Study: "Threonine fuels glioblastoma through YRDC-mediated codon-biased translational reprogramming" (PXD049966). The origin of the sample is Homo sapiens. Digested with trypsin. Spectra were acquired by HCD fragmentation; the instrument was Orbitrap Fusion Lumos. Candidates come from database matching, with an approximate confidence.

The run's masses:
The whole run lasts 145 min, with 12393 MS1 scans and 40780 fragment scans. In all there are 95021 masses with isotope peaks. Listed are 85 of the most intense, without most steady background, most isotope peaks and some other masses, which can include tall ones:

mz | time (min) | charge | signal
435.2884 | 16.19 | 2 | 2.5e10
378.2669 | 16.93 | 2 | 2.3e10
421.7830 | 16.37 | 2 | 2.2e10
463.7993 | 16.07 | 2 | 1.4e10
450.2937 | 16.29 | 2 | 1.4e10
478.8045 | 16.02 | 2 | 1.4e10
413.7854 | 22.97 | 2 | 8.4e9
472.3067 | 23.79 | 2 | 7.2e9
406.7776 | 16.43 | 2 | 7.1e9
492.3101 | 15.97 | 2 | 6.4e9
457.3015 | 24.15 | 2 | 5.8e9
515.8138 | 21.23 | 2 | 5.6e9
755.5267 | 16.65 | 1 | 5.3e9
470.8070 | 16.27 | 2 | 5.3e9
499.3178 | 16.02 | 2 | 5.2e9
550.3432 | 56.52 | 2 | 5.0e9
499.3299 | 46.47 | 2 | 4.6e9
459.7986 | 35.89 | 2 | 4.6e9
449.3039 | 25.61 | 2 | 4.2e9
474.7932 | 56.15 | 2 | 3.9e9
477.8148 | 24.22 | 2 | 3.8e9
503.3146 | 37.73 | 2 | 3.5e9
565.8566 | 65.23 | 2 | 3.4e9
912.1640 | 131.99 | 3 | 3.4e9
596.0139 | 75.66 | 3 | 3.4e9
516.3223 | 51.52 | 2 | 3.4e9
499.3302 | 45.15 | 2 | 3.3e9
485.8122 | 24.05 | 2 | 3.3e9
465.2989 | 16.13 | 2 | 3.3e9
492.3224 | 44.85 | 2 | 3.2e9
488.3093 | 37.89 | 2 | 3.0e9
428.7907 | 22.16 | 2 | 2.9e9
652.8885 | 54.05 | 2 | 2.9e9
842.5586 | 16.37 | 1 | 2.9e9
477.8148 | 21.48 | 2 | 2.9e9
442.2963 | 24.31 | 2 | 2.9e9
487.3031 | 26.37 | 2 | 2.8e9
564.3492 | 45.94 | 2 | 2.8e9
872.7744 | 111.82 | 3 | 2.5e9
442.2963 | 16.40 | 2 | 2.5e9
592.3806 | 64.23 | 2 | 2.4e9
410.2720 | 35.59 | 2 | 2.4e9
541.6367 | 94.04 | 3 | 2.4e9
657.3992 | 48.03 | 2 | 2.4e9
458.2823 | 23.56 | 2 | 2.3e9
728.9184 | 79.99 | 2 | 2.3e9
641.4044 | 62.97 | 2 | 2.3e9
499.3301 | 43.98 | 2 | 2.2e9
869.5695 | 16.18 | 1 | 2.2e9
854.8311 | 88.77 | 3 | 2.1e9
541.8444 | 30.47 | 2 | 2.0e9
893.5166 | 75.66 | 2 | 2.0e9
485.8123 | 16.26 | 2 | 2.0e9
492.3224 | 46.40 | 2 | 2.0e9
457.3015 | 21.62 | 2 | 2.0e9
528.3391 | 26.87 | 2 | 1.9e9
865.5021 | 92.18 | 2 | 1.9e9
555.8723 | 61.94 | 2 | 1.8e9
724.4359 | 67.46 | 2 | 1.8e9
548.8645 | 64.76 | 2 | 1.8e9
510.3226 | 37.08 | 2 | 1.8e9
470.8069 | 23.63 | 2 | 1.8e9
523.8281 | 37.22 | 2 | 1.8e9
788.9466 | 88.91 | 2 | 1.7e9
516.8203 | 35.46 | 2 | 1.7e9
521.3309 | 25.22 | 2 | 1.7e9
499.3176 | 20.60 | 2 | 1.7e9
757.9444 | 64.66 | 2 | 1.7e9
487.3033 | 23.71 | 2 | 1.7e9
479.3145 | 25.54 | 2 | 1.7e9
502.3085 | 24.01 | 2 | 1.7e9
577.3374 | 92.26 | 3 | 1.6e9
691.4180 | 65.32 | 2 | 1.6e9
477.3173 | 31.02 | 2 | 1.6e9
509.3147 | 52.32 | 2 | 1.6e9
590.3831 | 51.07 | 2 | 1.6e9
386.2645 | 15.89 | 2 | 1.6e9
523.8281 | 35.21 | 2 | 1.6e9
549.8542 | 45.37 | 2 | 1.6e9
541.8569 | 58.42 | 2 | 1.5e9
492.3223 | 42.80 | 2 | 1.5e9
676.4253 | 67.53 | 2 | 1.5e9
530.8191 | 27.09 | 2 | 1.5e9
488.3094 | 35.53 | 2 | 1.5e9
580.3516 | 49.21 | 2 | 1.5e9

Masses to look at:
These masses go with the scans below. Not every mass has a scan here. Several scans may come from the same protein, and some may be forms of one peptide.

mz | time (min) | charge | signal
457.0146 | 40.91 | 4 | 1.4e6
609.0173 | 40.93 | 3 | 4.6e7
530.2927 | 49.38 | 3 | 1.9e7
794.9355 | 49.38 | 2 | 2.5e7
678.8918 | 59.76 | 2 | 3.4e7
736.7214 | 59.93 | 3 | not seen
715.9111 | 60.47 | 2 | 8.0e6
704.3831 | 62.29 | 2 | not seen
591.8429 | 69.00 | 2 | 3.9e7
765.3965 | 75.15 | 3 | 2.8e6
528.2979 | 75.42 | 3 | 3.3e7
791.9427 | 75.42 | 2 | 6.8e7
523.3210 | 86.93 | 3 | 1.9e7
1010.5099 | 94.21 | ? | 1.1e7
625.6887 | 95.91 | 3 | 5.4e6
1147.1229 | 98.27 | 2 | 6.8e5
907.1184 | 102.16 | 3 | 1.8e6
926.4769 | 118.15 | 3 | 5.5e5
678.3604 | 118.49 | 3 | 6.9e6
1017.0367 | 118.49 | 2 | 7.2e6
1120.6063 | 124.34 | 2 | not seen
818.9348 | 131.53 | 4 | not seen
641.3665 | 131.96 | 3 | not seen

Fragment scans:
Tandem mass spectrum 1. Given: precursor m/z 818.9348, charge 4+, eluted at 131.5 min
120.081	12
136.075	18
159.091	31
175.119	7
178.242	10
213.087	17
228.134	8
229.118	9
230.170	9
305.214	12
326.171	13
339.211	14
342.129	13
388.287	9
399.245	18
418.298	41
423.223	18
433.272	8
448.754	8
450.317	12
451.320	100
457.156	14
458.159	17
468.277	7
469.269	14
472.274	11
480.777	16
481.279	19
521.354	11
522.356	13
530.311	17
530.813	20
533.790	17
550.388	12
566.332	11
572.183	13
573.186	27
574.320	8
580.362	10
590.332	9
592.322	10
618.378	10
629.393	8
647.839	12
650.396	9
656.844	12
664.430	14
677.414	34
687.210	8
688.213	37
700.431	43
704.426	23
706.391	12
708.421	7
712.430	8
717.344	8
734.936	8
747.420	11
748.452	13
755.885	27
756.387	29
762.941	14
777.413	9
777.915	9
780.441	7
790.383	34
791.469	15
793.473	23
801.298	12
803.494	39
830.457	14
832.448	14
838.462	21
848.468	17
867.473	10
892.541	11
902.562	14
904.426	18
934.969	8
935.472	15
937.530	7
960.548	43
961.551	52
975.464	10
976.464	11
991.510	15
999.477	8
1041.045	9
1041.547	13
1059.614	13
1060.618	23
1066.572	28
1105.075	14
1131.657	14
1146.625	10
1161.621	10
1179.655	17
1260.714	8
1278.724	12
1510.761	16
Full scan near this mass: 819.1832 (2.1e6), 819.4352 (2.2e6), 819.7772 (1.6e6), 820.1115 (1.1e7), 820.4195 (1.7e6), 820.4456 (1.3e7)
Assignments: 175.119 y1, 790.383 y6, 904.426 y7, 975.464 y8, 1510.761 y13, 755.885 y13++, 618.378 b3, 747.420 b4, 848.468 b5, 961.551 b6, 1060.618 b7, 1131.657 b8, 830.457 b5-H2O, 120.081 imm. F, 305.214 cleaved tag, 756.387 y13++ iso1, 976.464 y8 iso1
Proposed peptides:
#1 [TMTpro]-EAIETIVAAM[Oxidation]SNLVPPVELANPENQFR - 90%
Protein: Guanine nucleotide-binding protein G(s) subunit alpha isoforms short (GNAS, P63092)

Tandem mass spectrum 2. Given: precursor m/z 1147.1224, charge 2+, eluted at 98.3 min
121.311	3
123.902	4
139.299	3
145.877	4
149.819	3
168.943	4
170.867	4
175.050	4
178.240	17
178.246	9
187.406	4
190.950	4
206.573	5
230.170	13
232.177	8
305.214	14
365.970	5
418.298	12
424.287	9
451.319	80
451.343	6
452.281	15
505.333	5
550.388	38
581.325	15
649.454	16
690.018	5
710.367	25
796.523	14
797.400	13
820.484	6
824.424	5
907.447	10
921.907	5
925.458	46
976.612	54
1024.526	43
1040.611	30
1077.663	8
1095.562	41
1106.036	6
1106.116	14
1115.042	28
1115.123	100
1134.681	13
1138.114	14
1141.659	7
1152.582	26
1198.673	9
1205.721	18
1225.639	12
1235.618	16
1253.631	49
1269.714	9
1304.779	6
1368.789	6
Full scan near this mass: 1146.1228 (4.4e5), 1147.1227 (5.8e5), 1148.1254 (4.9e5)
Assignments: 451.319 y1, 550.388 y2, 649.454 y3, 796.523 y4, 1040.611 y6, 1141.659 y7, 1198.673 y8, 1269.714 y9, 1368.789 y10, 452.281 b1, 581.325 b2, 710.367 b3, 797.400 b4, 925.458 b5, 1024.526 b6, 1095.562 b7, 1152.582 b8, 1253.631 b9, 976.612 y6-CH4SO, 1077.663 y7-CH4SO, 1134.681 y8-CH4SO, 1205.721 y9-CH4SO, 1304.779 y10-CH4SO, 907.447 b5-H2O, 1235.618 b9-H2O, 424.287 a1, 1225.639 a9, 1115.123 parent-CH4SO++, 1138.114 parent-H2O++, 305.214 cleaved tag
Proposed peptides:
#1 [TMTpro]-FEESQVAGTPM[Oxidation]FVVK[TMTpro] - 98%
Protein: Elongation factor 2 (EEF2, P13639)

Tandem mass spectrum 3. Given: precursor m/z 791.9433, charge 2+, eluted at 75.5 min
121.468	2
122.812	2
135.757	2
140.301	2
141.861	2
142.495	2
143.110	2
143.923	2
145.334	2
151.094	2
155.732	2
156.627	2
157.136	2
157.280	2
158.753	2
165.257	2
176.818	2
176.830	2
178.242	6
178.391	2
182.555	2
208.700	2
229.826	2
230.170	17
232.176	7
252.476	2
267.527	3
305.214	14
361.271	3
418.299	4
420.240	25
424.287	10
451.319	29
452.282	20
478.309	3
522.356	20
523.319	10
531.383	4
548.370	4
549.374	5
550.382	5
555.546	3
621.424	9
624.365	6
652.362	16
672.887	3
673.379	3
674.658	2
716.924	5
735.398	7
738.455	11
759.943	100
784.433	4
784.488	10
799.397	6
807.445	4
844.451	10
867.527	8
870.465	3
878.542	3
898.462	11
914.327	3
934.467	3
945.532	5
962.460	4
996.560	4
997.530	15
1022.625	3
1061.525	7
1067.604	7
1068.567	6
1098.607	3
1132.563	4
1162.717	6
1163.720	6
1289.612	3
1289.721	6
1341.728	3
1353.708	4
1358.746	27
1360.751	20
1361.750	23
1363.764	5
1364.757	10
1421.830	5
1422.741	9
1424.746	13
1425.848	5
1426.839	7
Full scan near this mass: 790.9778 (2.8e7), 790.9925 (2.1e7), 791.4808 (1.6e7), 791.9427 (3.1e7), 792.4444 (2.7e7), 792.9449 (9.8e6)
Assignments: 451.319 y1, 522.356 y2, 621.424 y3, 784.488 y4, 452.282 b1, 523.319 b2, 652.362 b3, 799.397 b4, 962.460 b5, 1061.525 b6, 1132.563 b7, 867.527 y5-CH4SO, 996.560 y6-CH4SO, 1067.604 y7-CH4SO, 735.398 b4-CH4SO, 898.462 b5-CH4SO, 997.530 b6-CH4SO, 1068.567 b7-CH4SO, 424.287 a1, 624.365 a3, 934.467 a5, 759.943 parent-CH4SO++, 305.214 cleaved tag
Proposed peptides:
#1 [TMTpro]-FAEM[Oxidation]YVAK[TMTpro] - 99%
Protein: Elongation factor 2 (EEF2, P13639)

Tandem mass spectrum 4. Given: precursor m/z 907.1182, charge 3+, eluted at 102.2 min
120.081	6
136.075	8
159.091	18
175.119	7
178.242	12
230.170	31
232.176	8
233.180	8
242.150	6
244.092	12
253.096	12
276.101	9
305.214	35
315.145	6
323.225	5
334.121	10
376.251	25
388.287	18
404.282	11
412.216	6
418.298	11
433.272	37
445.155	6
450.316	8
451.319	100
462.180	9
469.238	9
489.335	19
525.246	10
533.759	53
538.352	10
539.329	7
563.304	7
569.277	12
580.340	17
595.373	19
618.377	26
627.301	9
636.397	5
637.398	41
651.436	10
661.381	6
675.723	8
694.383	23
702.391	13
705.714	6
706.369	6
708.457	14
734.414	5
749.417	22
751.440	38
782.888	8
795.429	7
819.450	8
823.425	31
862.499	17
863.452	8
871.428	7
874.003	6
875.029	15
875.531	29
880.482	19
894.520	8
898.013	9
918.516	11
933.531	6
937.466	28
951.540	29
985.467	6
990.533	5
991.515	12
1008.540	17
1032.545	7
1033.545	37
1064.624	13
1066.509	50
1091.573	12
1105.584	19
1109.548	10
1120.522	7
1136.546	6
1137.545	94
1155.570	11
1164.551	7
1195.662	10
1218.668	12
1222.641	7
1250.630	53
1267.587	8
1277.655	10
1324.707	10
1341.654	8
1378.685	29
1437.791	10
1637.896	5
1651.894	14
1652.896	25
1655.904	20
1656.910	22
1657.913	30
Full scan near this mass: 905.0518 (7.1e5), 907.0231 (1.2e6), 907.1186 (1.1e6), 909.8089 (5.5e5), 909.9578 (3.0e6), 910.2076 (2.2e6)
Assignments: 451.319 y1, 637.398 y2, 751.440 y3, 880.482 y4, 1008.540 y5, 1155.570 y6, 1341.654 y7, 433.272 b1, 580.340 b2, 694.383 b3, 823.425 b4, 937.466 b5, 1066.509 b6, 1137.545 b7, 1250.630 b8, 1378.685 b9, 734.414 y3-NH3, 863.452 y4-NH3, 990.533 y5-H2O, 991.515 y5-NH3, 1091.573 y6-CH4SO, 1277.655 y7-CH4SO, 1120.522 b7-NH3, 795.429 a4, 1109.548 a7, 1222.641 a8, 242.150 int IQ, 244.092 int NE, 276.101 int M[Oxidation]Q, 315.145 int QW, 334.121 int WM[Oxidation], 462.180 int QWM[Oxidation], 120.081 imm. F, 159.091 imm. W, 305.214 cleaved tag
Proposed peptides:
#1 [TMTpro]-QFNENEAIQWM[Oxidation]QENWK[TMTpro] - 99%
Protein: Very long chain fatty acid elongase 6 (ELOVL6, Q9H5J4)

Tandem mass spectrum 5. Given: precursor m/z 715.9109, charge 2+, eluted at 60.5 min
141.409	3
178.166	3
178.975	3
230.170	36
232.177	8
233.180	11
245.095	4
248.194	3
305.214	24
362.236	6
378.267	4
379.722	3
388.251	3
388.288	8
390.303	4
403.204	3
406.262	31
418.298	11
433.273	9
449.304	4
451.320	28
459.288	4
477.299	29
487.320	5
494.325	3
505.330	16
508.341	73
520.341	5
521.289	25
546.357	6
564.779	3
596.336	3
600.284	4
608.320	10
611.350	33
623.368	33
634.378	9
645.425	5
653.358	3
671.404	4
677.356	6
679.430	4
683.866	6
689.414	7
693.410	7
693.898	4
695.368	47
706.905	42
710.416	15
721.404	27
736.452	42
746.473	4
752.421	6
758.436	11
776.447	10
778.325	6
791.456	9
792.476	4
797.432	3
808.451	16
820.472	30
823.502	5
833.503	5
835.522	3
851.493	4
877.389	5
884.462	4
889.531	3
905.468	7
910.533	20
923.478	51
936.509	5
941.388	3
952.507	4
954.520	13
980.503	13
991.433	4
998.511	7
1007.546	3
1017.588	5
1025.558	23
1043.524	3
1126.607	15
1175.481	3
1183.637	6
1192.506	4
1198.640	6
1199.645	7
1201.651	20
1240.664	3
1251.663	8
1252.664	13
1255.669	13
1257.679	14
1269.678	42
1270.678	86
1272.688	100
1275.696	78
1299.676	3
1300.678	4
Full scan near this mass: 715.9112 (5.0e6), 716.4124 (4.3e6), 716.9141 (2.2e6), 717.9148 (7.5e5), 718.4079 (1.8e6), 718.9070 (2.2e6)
Assignments: 451.320 y1, 611.350 y2, 710.416 y3, 823.502 y4, 910.533 y5, 1025.558 y6, 406.262 b1, 521.289 b2, 608.320 b3, 721.404 b4, 820.472 b5, 980.503 b6, 1007.546 y6-H2O, 378.267 a1, 693.410 a4, 792.476 a5, 952.507 a6, 706.905 parent-H2O++, 305.214 cleaved tag
Proposed peptides:
#1 [TMTpro]-TDSLVC[Carbamidomethyl]K[TMTpro] - 99%
Protein: Elongation factor 2 (EEF2, P13639)

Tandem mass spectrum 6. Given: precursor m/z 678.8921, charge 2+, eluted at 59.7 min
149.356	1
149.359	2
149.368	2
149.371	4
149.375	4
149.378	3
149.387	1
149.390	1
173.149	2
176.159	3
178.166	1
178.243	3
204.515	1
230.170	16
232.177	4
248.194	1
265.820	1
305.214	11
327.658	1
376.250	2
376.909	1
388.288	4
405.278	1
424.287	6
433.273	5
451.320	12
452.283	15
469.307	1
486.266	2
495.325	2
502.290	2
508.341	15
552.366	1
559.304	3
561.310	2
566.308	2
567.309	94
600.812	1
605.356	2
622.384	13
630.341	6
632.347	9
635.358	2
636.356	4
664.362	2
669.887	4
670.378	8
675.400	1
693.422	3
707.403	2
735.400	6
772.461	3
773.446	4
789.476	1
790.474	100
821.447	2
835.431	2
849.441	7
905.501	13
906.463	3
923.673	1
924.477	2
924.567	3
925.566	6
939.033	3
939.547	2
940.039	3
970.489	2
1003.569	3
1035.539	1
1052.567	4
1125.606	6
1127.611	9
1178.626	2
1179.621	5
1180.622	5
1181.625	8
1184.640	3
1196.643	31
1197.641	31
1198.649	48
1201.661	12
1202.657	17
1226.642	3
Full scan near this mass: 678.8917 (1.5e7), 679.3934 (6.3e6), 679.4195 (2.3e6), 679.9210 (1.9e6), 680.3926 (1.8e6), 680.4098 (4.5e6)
Assignments: 451.320 y1, 508.341 y2, 622.384 y3, 693.422 y4, 790.474 y5, 905.501 y6, 452.283 b1, 567.309 b2, 664.362 b3, 735.400 b4, 849.441 b5, 906.463 b6, 605.356 y3-NH3, 773.446 y5-NH3, 424.287 a1, 707.403 a4, 821.447 a5, 669.887 parent-H2O++, 670.378 parent-NH3++, 305.214 cleaved tag
Proposed peptides:
#1 [TMTpro]-FDPANGK[TMTpro] - 99%
Protein: Elongation factor 2 (EEF2, P13639)

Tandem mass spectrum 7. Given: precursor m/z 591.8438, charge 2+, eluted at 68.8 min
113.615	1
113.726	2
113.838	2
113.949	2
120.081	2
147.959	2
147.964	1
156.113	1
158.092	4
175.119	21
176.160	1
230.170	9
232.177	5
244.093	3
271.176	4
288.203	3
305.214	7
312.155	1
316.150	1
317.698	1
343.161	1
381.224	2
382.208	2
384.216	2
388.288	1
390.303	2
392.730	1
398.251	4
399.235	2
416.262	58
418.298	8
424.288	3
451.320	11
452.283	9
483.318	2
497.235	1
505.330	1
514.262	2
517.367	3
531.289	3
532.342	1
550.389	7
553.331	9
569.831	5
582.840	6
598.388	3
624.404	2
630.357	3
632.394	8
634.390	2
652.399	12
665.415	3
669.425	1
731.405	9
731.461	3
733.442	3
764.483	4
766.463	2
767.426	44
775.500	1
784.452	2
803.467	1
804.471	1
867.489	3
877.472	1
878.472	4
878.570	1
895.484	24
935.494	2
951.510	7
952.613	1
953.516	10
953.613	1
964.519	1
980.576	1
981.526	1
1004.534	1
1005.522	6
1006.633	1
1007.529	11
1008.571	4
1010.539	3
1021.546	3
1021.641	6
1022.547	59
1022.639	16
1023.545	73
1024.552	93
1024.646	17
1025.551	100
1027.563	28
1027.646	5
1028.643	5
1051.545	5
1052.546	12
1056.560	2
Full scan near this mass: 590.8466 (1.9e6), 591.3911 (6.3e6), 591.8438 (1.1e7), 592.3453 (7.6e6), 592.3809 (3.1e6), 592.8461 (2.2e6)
Assignments: 175.119 y1, 288.203 y2, 416.262 y3, 531.289 y4, 630.357 y5, 731.405 y6, 452.283 b1, 553.331 b2, 652.399 b3, 767.426 b4, 895.484 b5, 1008.571 b6, 158.092 y1-NH3, 271.176 y2-NH3, 398.251 y3-H2O, 399.235 y3-NH3, 514.262 y4-NH3, 634.390 b3-H2O, 877.472 b5-H2O, 424.288 a1, 624.404 a3, 867.489 a5, 980.576 a6, 582.840 parent-H2O++, 316.150 int TVD, 343.161 int VDQ, 120.081 imm. F, 305.214 cleaved tag
Proposed peptides:
#1 [TMTpro]-FTVDQIR - 99%
Protein: Elongation factor 2 (EEF2, P13639)

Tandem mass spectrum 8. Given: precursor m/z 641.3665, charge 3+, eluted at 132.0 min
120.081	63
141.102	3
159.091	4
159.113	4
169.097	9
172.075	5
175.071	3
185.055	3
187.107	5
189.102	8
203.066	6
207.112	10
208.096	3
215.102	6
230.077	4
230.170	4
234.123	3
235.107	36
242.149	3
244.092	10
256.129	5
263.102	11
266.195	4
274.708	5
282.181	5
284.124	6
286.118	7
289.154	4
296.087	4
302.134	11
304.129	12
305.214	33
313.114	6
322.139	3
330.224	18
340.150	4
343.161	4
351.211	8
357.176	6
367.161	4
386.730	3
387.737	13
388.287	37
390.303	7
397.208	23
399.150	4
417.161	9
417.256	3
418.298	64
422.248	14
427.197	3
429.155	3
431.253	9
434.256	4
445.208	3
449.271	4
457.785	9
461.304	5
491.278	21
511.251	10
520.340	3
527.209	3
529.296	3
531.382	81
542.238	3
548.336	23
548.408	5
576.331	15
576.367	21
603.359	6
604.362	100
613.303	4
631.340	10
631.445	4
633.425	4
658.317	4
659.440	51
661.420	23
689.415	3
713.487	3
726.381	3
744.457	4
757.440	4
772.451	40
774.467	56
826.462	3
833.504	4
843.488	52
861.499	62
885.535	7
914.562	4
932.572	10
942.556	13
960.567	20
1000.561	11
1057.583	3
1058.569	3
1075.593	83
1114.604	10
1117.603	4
Assignments: 548.336 y2, 661.420 y3, 434.256 b1, 491.278 b2, 604.362 b3, 772.451 b5, 885.535 b6, 1000.561 b7, 1114.604 b8, 576.367 a3, 744.457 a5, 282.181 int IPA, 343.161 int LDN, 397.208 int PALD, 511.251 int PALDN, 658.317 int PALDNF, 120.081 imm. F, 305.214 cleaved tag
Proposed peptides:
#1 [TMTpro]-EGIPALDNFLD[Dehydrated]K[TMTpro] - 90%
Protein: Elongation factor 2 (EEF2, P13639)

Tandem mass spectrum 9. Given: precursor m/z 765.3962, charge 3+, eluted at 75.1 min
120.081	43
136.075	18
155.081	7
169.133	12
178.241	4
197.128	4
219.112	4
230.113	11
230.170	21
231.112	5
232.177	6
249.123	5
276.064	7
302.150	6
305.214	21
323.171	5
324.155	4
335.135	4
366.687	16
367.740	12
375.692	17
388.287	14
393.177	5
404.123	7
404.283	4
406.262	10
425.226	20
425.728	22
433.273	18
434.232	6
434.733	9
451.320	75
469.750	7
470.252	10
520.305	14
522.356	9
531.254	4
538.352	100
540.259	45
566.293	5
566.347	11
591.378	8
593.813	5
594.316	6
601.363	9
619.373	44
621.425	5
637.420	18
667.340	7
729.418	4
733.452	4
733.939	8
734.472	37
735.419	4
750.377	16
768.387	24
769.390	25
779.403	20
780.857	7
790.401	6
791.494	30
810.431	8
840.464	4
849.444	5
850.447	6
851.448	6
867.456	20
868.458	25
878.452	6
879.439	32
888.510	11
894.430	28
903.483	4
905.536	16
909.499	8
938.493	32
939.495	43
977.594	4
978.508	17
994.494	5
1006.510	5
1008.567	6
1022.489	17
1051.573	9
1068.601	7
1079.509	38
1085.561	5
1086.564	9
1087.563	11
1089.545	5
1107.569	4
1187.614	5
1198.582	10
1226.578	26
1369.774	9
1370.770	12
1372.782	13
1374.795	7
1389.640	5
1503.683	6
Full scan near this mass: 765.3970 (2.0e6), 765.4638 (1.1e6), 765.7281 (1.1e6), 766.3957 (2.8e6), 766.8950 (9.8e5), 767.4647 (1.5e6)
Assignments: 451.320 y1, 538.352 y2, 637.420 y3, 734.472 y4, 367.740 y4++, 791.494 y5, 905.536 y6, 1068.601 y7, 433.273 b1, 520.305 b2, 619.373 b3, 779.403 b4, 894.430 b5, 1022.489 b6, 1079.509 b7, 1226.578 b8, 1389.640 b9, 1503.683 b10, 888.510 y6-NH3, 1051.573 y7-NH3, 601.363 b3-H2O, 591.378 a3, 994.494 a6, 1198.582 a8, 155.081 int GP, 169.133 int PV-CO, 197.128 int PV, 276.064 int C[Carbamidomethyl]D, 335.135 int YNG, 404.123 int C[Carbamidomethyl]DQ, 120.081 imm. F, 136.075 imm. Y, 305.214 cleaved tag
Proposed peptides:
#1 [TMTpro]-QSVC[Carbamidomethyl]DQGFYNGPVSK[TMTpro] - 99%
Protein: Very long chain fatty acid elongase 6 (ELOVL6, Q9H5J4)

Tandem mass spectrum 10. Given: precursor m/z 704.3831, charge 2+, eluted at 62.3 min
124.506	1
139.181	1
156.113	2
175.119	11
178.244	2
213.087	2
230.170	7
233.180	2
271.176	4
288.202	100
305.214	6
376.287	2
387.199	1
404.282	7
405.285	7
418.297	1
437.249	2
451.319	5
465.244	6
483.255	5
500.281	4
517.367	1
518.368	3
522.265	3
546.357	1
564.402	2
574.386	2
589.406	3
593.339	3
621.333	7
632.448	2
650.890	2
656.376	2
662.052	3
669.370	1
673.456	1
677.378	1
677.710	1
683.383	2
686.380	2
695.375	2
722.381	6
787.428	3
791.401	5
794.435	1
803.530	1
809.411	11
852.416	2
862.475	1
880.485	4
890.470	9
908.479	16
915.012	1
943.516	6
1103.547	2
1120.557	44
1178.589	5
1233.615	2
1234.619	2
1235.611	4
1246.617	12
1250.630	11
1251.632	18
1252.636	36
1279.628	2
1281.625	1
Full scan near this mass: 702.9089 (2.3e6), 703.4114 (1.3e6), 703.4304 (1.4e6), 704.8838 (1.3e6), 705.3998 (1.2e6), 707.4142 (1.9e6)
Assignments: 175.119 y1, 288.202 y2, 500.281 y4, 686.380 y6, 787.428 y7, 943.516 y9, 465.244 b1, 522.265 b2, 621.333 b3, 722.381 b4, 809.411 b5, 908.479 b6, 1120.557 b8, 271.176 y2-NH3, 483.255 y4-NH3, 791.401 b5-H2O, 890.470 b6-H2O, 437.249 a1, 593.339 a3, 880.485 a6, 695.375 parent-H2O++, 213.087 int PD, 305.214 cleaved tag
Proposed peptides:
#1 [TMTpro]-C[Carbamidomethyl]GVTSVPDIR - 99%
Protein: Integrin-linked kinase-associated serine/threonine phosphatase 2C (ILKAP, Q9H0C8)

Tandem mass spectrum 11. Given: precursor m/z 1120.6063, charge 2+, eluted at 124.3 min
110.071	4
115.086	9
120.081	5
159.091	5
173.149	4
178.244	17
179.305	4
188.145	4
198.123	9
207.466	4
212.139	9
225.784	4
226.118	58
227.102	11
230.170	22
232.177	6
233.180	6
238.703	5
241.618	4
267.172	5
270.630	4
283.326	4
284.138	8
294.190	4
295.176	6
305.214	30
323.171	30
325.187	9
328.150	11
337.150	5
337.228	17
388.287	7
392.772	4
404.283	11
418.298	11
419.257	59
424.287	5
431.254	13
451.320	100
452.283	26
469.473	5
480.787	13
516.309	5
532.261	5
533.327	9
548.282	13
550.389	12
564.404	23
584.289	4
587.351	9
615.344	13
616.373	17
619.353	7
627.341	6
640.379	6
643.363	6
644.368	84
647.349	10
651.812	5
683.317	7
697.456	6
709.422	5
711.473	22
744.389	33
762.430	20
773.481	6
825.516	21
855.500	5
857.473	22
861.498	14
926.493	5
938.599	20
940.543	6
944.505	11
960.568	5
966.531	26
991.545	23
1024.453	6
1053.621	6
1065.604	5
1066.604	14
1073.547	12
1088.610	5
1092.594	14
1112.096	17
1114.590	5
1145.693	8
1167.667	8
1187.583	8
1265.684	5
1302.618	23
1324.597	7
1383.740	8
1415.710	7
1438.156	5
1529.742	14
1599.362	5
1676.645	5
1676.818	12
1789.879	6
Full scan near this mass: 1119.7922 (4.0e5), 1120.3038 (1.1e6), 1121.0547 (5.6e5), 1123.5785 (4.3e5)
Assignments: 451.320 y1, 564.404 y2, 711.473 y3, 825.516 y4, 938.599 y5, 1053.621 y6, 1167.667 y7, 1383.740 y9, 452.283 b1, 615.344 b2, 744.389 b3, 857.473 b4, 944.505 b5, 1073.547 b6, 1187.583 b7, 1302.618 b8, 1415.710 b9, 1529.742 b10, 1676.818 b11, 926.493 b5-H2O, 424.287 a1, 587.351 a2, 1112.096 parent-NH3++, 120.081 imm. F, 305.214 cleaved tag
Proposed peptides:
#1 [TMTpro]-FYELSENDLNFIK[TMTpro] - 99%
Protein: Elongation factor 2 (EEF2, P13639)

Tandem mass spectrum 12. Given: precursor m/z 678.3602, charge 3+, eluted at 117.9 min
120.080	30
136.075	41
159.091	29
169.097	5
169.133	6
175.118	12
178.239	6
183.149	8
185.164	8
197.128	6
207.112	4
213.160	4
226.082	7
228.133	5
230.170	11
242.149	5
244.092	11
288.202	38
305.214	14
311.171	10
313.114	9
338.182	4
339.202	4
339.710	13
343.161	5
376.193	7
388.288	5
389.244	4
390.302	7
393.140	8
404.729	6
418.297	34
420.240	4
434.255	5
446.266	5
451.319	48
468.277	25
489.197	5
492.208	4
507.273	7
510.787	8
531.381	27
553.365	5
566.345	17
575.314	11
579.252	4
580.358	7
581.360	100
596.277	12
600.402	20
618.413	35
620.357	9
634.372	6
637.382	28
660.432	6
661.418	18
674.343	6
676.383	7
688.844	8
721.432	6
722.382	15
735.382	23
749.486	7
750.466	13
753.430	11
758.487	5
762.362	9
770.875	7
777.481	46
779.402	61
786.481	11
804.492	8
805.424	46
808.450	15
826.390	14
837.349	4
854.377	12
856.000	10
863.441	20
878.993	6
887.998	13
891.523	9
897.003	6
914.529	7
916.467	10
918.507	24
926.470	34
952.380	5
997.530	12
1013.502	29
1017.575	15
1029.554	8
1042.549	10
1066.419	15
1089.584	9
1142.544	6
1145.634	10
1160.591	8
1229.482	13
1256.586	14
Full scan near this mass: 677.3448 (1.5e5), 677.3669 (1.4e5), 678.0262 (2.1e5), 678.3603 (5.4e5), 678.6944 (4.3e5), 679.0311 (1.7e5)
Assignments: 175.118 y1, 288.202 y2, 575.314 y5, 722.382 y6, 779.402 y7, 926.470 y8, 1013.502 y9, 1142.544 y10, 1256.586 y11, 468.277 b1, 581.360 b2, 777.481 b4, 891.523 b5, 1089.584 b7-H2O, 553.365 a2, 749.486 a4, 311.171 int PVN, 343.161 int VNE, 120.080 imm. F, 136.075 imm. Y, 305.214 cleaved tag
Proposed peptides:
#1 [TMTpro]-YLPVNESFGFTADLR - 99%
Protein: Elongation factor 2 (EEF2, P13639)

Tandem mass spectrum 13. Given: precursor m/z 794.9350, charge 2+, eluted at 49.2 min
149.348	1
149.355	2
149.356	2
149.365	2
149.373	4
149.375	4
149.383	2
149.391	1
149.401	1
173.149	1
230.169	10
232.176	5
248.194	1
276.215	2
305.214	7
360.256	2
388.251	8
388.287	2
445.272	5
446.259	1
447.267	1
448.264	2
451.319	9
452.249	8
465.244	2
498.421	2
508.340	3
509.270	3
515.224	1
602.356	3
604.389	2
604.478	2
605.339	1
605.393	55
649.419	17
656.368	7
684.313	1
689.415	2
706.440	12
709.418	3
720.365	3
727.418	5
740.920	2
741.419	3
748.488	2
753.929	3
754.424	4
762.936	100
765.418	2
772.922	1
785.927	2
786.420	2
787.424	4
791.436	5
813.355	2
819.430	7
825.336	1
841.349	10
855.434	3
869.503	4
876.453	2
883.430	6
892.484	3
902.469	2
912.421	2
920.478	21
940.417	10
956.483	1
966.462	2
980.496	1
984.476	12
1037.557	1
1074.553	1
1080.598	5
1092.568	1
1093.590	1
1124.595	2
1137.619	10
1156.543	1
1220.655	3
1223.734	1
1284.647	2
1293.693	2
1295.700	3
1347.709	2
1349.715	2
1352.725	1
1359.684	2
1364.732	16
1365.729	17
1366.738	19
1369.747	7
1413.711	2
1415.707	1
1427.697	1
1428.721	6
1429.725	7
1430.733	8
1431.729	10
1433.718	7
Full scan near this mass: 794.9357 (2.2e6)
Assignments: 451.319 y1, 508.340 y2, 605.393 y3, 706.440 y4, 869.503 y5, 1080.598 y7, 1137.619 y8, 452.249 b1, 509.270 b2, 720.365 b4, 883.430 b5, 984.476 b6, 689.415 y4-NH3, 445.272 b2-CH4SO, 656.368 b4-CH4SO, 819.430 b5-CH4SO, 920.478 b6-CH4SO, 966.462 b6-H2O, 1074.553 b8-CH4SO, 855.434 a5, 956.483 a6, 762.936 parent-CH4SO++, 785.927 parent-H2O++, 786.420 parent-NH3++, 305.214 cleaved tag
Proposed peptides:
#1 [TMTpro]-M[Oxidation]GPNYTPGK[TMTpro] - 99%
Protein: Elongation factor 2 (EEF2, P13639)

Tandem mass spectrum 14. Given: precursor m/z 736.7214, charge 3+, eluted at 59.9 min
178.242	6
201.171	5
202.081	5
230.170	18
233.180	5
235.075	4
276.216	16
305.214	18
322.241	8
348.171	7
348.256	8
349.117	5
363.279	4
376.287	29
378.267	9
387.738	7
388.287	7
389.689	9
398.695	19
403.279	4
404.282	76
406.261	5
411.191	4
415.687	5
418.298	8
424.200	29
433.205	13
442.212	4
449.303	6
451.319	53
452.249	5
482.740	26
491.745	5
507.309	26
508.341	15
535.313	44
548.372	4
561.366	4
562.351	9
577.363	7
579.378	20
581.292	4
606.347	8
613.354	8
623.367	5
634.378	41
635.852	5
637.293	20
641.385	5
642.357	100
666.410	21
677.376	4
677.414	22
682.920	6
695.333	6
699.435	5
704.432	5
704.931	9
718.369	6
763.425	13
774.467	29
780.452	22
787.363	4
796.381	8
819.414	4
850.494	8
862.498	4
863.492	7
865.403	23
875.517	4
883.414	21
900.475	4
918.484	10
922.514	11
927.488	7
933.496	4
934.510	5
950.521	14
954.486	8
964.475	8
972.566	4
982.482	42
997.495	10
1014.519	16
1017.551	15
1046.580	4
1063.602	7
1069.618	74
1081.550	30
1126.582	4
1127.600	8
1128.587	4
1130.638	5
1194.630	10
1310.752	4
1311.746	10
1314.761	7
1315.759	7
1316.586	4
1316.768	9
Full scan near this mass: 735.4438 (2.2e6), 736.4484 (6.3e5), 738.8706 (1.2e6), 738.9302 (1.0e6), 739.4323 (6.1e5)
Assignments: 451.319 y1, 579.378 y2, 666.410 y3, 780.452 y4, 927.488 y5, 1014.519 y6, 1127.600 y7, 452.249 b1, 581.292 b2, 695.333 b3, 796.381 b4, 883.414 b5, 982.482 b6, 1081.550 b7, 1194.630 b8, 561.366 y2-H2O, 562.351 y2-NH3, 763.425 y4-NH3, 863.492 y5-CH4SO, 950.521 y6-CH4SO, 997.495 y6-NH3, 1063.602 y7-CH4SO, 819.414 b5-CH4SO, 865.403 b5-H2O, 918.484 b6-CH4SO, 964.475 b6-H2O, 1017.551 b7-CH4SO, 1130.638 b8-CH4SO, 954.486 a6, 349.117 int SM[Oxidation]N, 305.214 cleaved tag
Proposed peptides:
#1 [TMTpro]-M[Oxidation]ENTSVVLSM[Oxidation]NSQK[TMTpro] - 99%
Protein: Bridge-like lipid transfer protein family member 2 (BLTP2, Q14667)

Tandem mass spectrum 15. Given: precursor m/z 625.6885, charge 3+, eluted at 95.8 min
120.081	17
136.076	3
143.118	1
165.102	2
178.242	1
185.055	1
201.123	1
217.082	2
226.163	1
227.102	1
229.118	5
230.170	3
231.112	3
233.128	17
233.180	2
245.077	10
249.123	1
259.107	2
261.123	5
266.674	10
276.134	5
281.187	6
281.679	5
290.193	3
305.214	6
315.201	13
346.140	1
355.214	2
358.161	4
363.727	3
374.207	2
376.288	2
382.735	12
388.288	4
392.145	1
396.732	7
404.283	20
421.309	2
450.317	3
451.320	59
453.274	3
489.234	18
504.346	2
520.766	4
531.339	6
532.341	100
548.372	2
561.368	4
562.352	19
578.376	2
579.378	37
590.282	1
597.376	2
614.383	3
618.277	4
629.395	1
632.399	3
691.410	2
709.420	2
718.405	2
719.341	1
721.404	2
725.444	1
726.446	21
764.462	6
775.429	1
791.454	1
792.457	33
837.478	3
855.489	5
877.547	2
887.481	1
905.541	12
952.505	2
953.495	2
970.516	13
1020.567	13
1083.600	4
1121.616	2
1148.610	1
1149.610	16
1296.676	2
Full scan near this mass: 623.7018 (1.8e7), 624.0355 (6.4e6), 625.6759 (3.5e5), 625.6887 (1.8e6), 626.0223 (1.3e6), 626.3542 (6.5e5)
Assignments: 451.320 y1, 226.163 y1++, 579.378 y2, 290.193 y2++, 726.446 y3, 363.727 y3++, 855.489 y4, 970.516 y5, 1083.600 y6, 404.283 b1, 532.341 b2, 629.395 b3, 792.457 b4, 905.541 b5, 1020.567 b6, 1149.610 b7, 1296.676 b8, 561.368 y2-H2O, 562.352 y2-NH3, 281.679 y2-NH3++, 709.420 y3-NH3, 355.214 y3-NH3++, 837.478 y4-H2O, 952.505 y5-H2O, 953.495 y5-NH3, 775.429 b4-NH3, 376.288 a1, 504.346 a2, 764.462 a4, 877.547 a5, 1121.616 a7, 201.123 int LD-CO, 217.082 int DE-CO, 229.118 int LD, 233.128 int PY-CO, 245.077 int DE, 261.123 int PY, 276.134 int FQ, 358.161 int LDE, 374.207 int PYL, 392.145 int DEF, 489.234 int PYLD, 618.277 int PYLDE, 120.081 imm. F, 136.076 imm. Y, 305.214 cleaved tag
Proposed peptides:
#1 [TMTpro]-VQPYLDEFQK[TMTpro] - 99%
Protein: Apolipoprotein A-I (APOA1, P15497, Bos taurus), a common contaminant

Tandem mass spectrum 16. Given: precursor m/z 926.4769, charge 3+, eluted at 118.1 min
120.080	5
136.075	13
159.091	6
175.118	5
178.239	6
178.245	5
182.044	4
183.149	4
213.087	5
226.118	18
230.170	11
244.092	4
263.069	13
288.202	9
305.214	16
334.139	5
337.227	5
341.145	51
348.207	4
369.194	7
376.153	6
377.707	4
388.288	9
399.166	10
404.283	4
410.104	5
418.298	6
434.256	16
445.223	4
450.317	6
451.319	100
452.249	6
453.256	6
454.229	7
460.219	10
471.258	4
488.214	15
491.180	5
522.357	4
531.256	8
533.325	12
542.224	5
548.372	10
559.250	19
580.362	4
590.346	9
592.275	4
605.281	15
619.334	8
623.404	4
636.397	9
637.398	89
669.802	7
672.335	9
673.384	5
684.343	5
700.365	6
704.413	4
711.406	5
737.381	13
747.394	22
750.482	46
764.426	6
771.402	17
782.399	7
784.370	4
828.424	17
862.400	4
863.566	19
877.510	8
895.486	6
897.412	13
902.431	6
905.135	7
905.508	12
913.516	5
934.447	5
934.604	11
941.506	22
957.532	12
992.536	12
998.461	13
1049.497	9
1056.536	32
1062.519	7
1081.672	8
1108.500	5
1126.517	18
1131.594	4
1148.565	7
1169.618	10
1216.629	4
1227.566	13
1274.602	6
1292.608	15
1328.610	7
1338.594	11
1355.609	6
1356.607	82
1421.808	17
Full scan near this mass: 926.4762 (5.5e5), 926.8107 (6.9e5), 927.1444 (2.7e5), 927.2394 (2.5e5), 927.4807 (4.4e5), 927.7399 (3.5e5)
Assignments: 451.319 y1, 637.398 y2, 750.482 y3, 863.566 y4, 934.604 y5, 1081.672 y6, 1421.808 y9, 711.406 y9++, 434.256 b1, 533.325 b2, 590.346 b3, 737.381 b4, 897.412 b5, 998.461 b6, 1126.517 b7, 1227.566 b8, 1356.607 b9, 673.384 b4-CH4SO, 1062.519 b7-CH4SO, 1108.500 b7-H2O, 1292.608 b9-CH4SO, 1338.594 b9-H2O, 1328.610 a9, 905.135 parent-CH4SO+++, 226.118 int PQ, 244.092 int QD, 334.139 int DFA, 341.145 int PQD, 488.214 int PQDF, 559.250 int PQDFA, 672.335 int PQDFAL, 120.080 imm. F, 159.091 imm. W, 305.214 cleaved tag
Proposed peptides:
#1 [TMTpro]-EVGM[Oxidation]C[Carbamidomethyl]TQTEPQDFALLWK[TMTpro] - 99%
Protein: NEDD4-binding protein 2 (N4BP2, Q86UW6)

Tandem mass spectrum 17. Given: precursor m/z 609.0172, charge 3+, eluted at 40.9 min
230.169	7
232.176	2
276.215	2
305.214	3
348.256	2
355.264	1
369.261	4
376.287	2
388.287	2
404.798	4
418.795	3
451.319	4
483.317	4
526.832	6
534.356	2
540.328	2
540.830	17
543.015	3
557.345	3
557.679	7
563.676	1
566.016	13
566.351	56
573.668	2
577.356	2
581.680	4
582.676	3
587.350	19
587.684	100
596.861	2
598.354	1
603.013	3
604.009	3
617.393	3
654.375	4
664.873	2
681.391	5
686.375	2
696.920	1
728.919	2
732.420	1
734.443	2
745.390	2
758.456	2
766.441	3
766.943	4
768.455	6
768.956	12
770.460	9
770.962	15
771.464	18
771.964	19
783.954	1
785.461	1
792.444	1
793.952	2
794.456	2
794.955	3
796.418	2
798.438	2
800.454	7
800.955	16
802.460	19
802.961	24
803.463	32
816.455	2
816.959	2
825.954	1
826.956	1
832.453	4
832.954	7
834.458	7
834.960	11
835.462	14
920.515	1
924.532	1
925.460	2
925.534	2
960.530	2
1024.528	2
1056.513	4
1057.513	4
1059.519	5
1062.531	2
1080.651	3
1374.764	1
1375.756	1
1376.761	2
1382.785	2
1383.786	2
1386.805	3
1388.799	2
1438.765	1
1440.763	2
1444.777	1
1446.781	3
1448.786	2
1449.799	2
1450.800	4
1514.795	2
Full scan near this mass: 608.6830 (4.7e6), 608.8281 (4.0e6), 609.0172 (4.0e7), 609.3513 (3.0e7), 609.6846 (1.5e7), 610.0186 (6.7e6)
Assignments: 451.319 y1, 598.354 y2, 745.390 y3, 369.261 b1++, 418.795 b2++, 483.317 b3++, 1080.651 b4, 540.830 b4++, 534.356 y2-CH4SO, 681.391 y3-CH4SO, 796.418 y4-CH4SO, 925.460 y5-CH4SO, 1024.528 y6-CH4SO, 587.684 parent-CH4SO+++, 603.013 parent-H2O+++, 305.214 cleaved tag
Proposed peptides:
#1 [TMTpro]-K[TMTpro]VEDM[Oxidation]M[Oxidation]K[TMTpro] - 90%
Protein: Elongation factor 2 (EEF2, P13639)

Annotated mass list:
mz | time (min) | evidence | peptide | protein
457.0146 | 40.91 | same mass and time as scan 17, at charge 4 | [TMTpro]-K[TMTpro]VEDM[Oxidation]M[Oxidation]K[TMTpro] | EEF2
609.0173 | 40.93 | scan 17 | [TMTpro]-K[TMTpro]VEDM[Oxidation]M[Oxidation]K[TMTpro] | EEF2
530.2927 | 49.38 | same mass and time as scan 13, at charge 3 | [TMTpro]-M[Oxidation]GPNYTPGK[TMTpro] | EEF2
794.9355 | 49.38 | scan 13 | [TMTpro]-M[Oxidation]GPNYTPGK[TMTpro] | EEF2
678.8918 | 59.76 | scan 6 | [TMTpro]-FDPANGK[TMTpro] | EEF2
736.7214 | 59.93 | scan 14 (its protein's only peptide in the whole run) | [TMTpro]-M[Oxidation]ENTSVVLSM[Oxidation]NSQK[TMTpro] | BLTP2 (rests on one peptide)
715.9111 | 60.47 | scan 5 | [TMTpro]-TDSLVC[Carbamidomethyl]K[TMTpro] | EEF2
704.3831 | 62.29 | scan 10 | [TMTpro]-C[Carbamidomethyl]GVTSVPDIR | ILKAP
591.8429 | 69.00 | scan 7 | [TMTpro]-FTVDQIR | EEF2
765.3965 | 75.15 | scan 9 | [TMTpro]-QSVC[Carbamidomethyl]DQGFYNGPVSK[TMTpro] | ELOVL6
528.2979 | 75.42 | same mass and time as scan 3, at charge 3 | [TMTpro]-FAEM[Oxidation]YVAK[TMTpro] | EEF2
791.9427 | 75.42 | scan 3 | [TMTpro]-FAEM[Oxidation]YVAK[TMTpro] | EEF2
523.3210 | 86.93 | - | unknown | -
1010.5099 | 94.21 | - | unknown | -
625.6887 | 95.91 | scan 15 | [TMTpro]-VQPYLDEFQK[TMTpro] | APOA1 of Bos taurus, a contaminant
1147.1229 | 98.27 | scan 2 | [TMTpro]-FEESQVAGTPM[Oxidation]FVVK[TMTpro] | EEF2
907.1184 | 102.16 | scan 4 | [TMTpro]-QFNENEAIQWM[Oxidation]QENWK[TMTpro] | ELOVL6
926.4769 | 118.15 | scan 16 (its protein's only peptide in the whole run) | [TMTpro]-EVGM[Oxidation]C[Carbamidomethyl]TQTEPQDFALLWK[TMTpro] | N4BP2 (rests on one peptide)
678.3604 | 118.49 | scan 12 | [TMTpro]-YLPVNESFGFTADLR | EEF2
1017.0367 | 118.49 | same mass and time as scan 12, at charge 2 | [TMTpro]-YLPVNESFGFTADLR | EEF2
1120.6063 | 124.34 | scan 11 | [TMTpro]-FYELSENDLNFIK[TMTpro] | EEF2
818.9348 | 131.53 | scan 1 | [TMTpro]-EAIETIVAAM[Oxidation]SNLVPPVELANPENQFR | GNAS
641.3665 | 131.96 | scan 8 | [TMTpro]-EGIPALDNFLD[Dehydrated]K[TMTpro] | EEF2

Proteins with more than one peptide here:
- Scans 2, 3, 5, 6, 7, 8, 11, 12, 13 and 17: 10 peptides of Elongation factor 2 (EEF2, P13639). These scans cover residues 4-10, 36-42, 78-90, 228-235, 252-258, 266-272, 430-438, 771-785, 787-801 and 846-857 of its 858 residues.
- Scans 4 and 9: 2 peptides of Very long chain fatty acid elongase 6 (ELOVL6, Q9H5J4). These scans cover residues 16-31 and 96-110 of its 265 residues.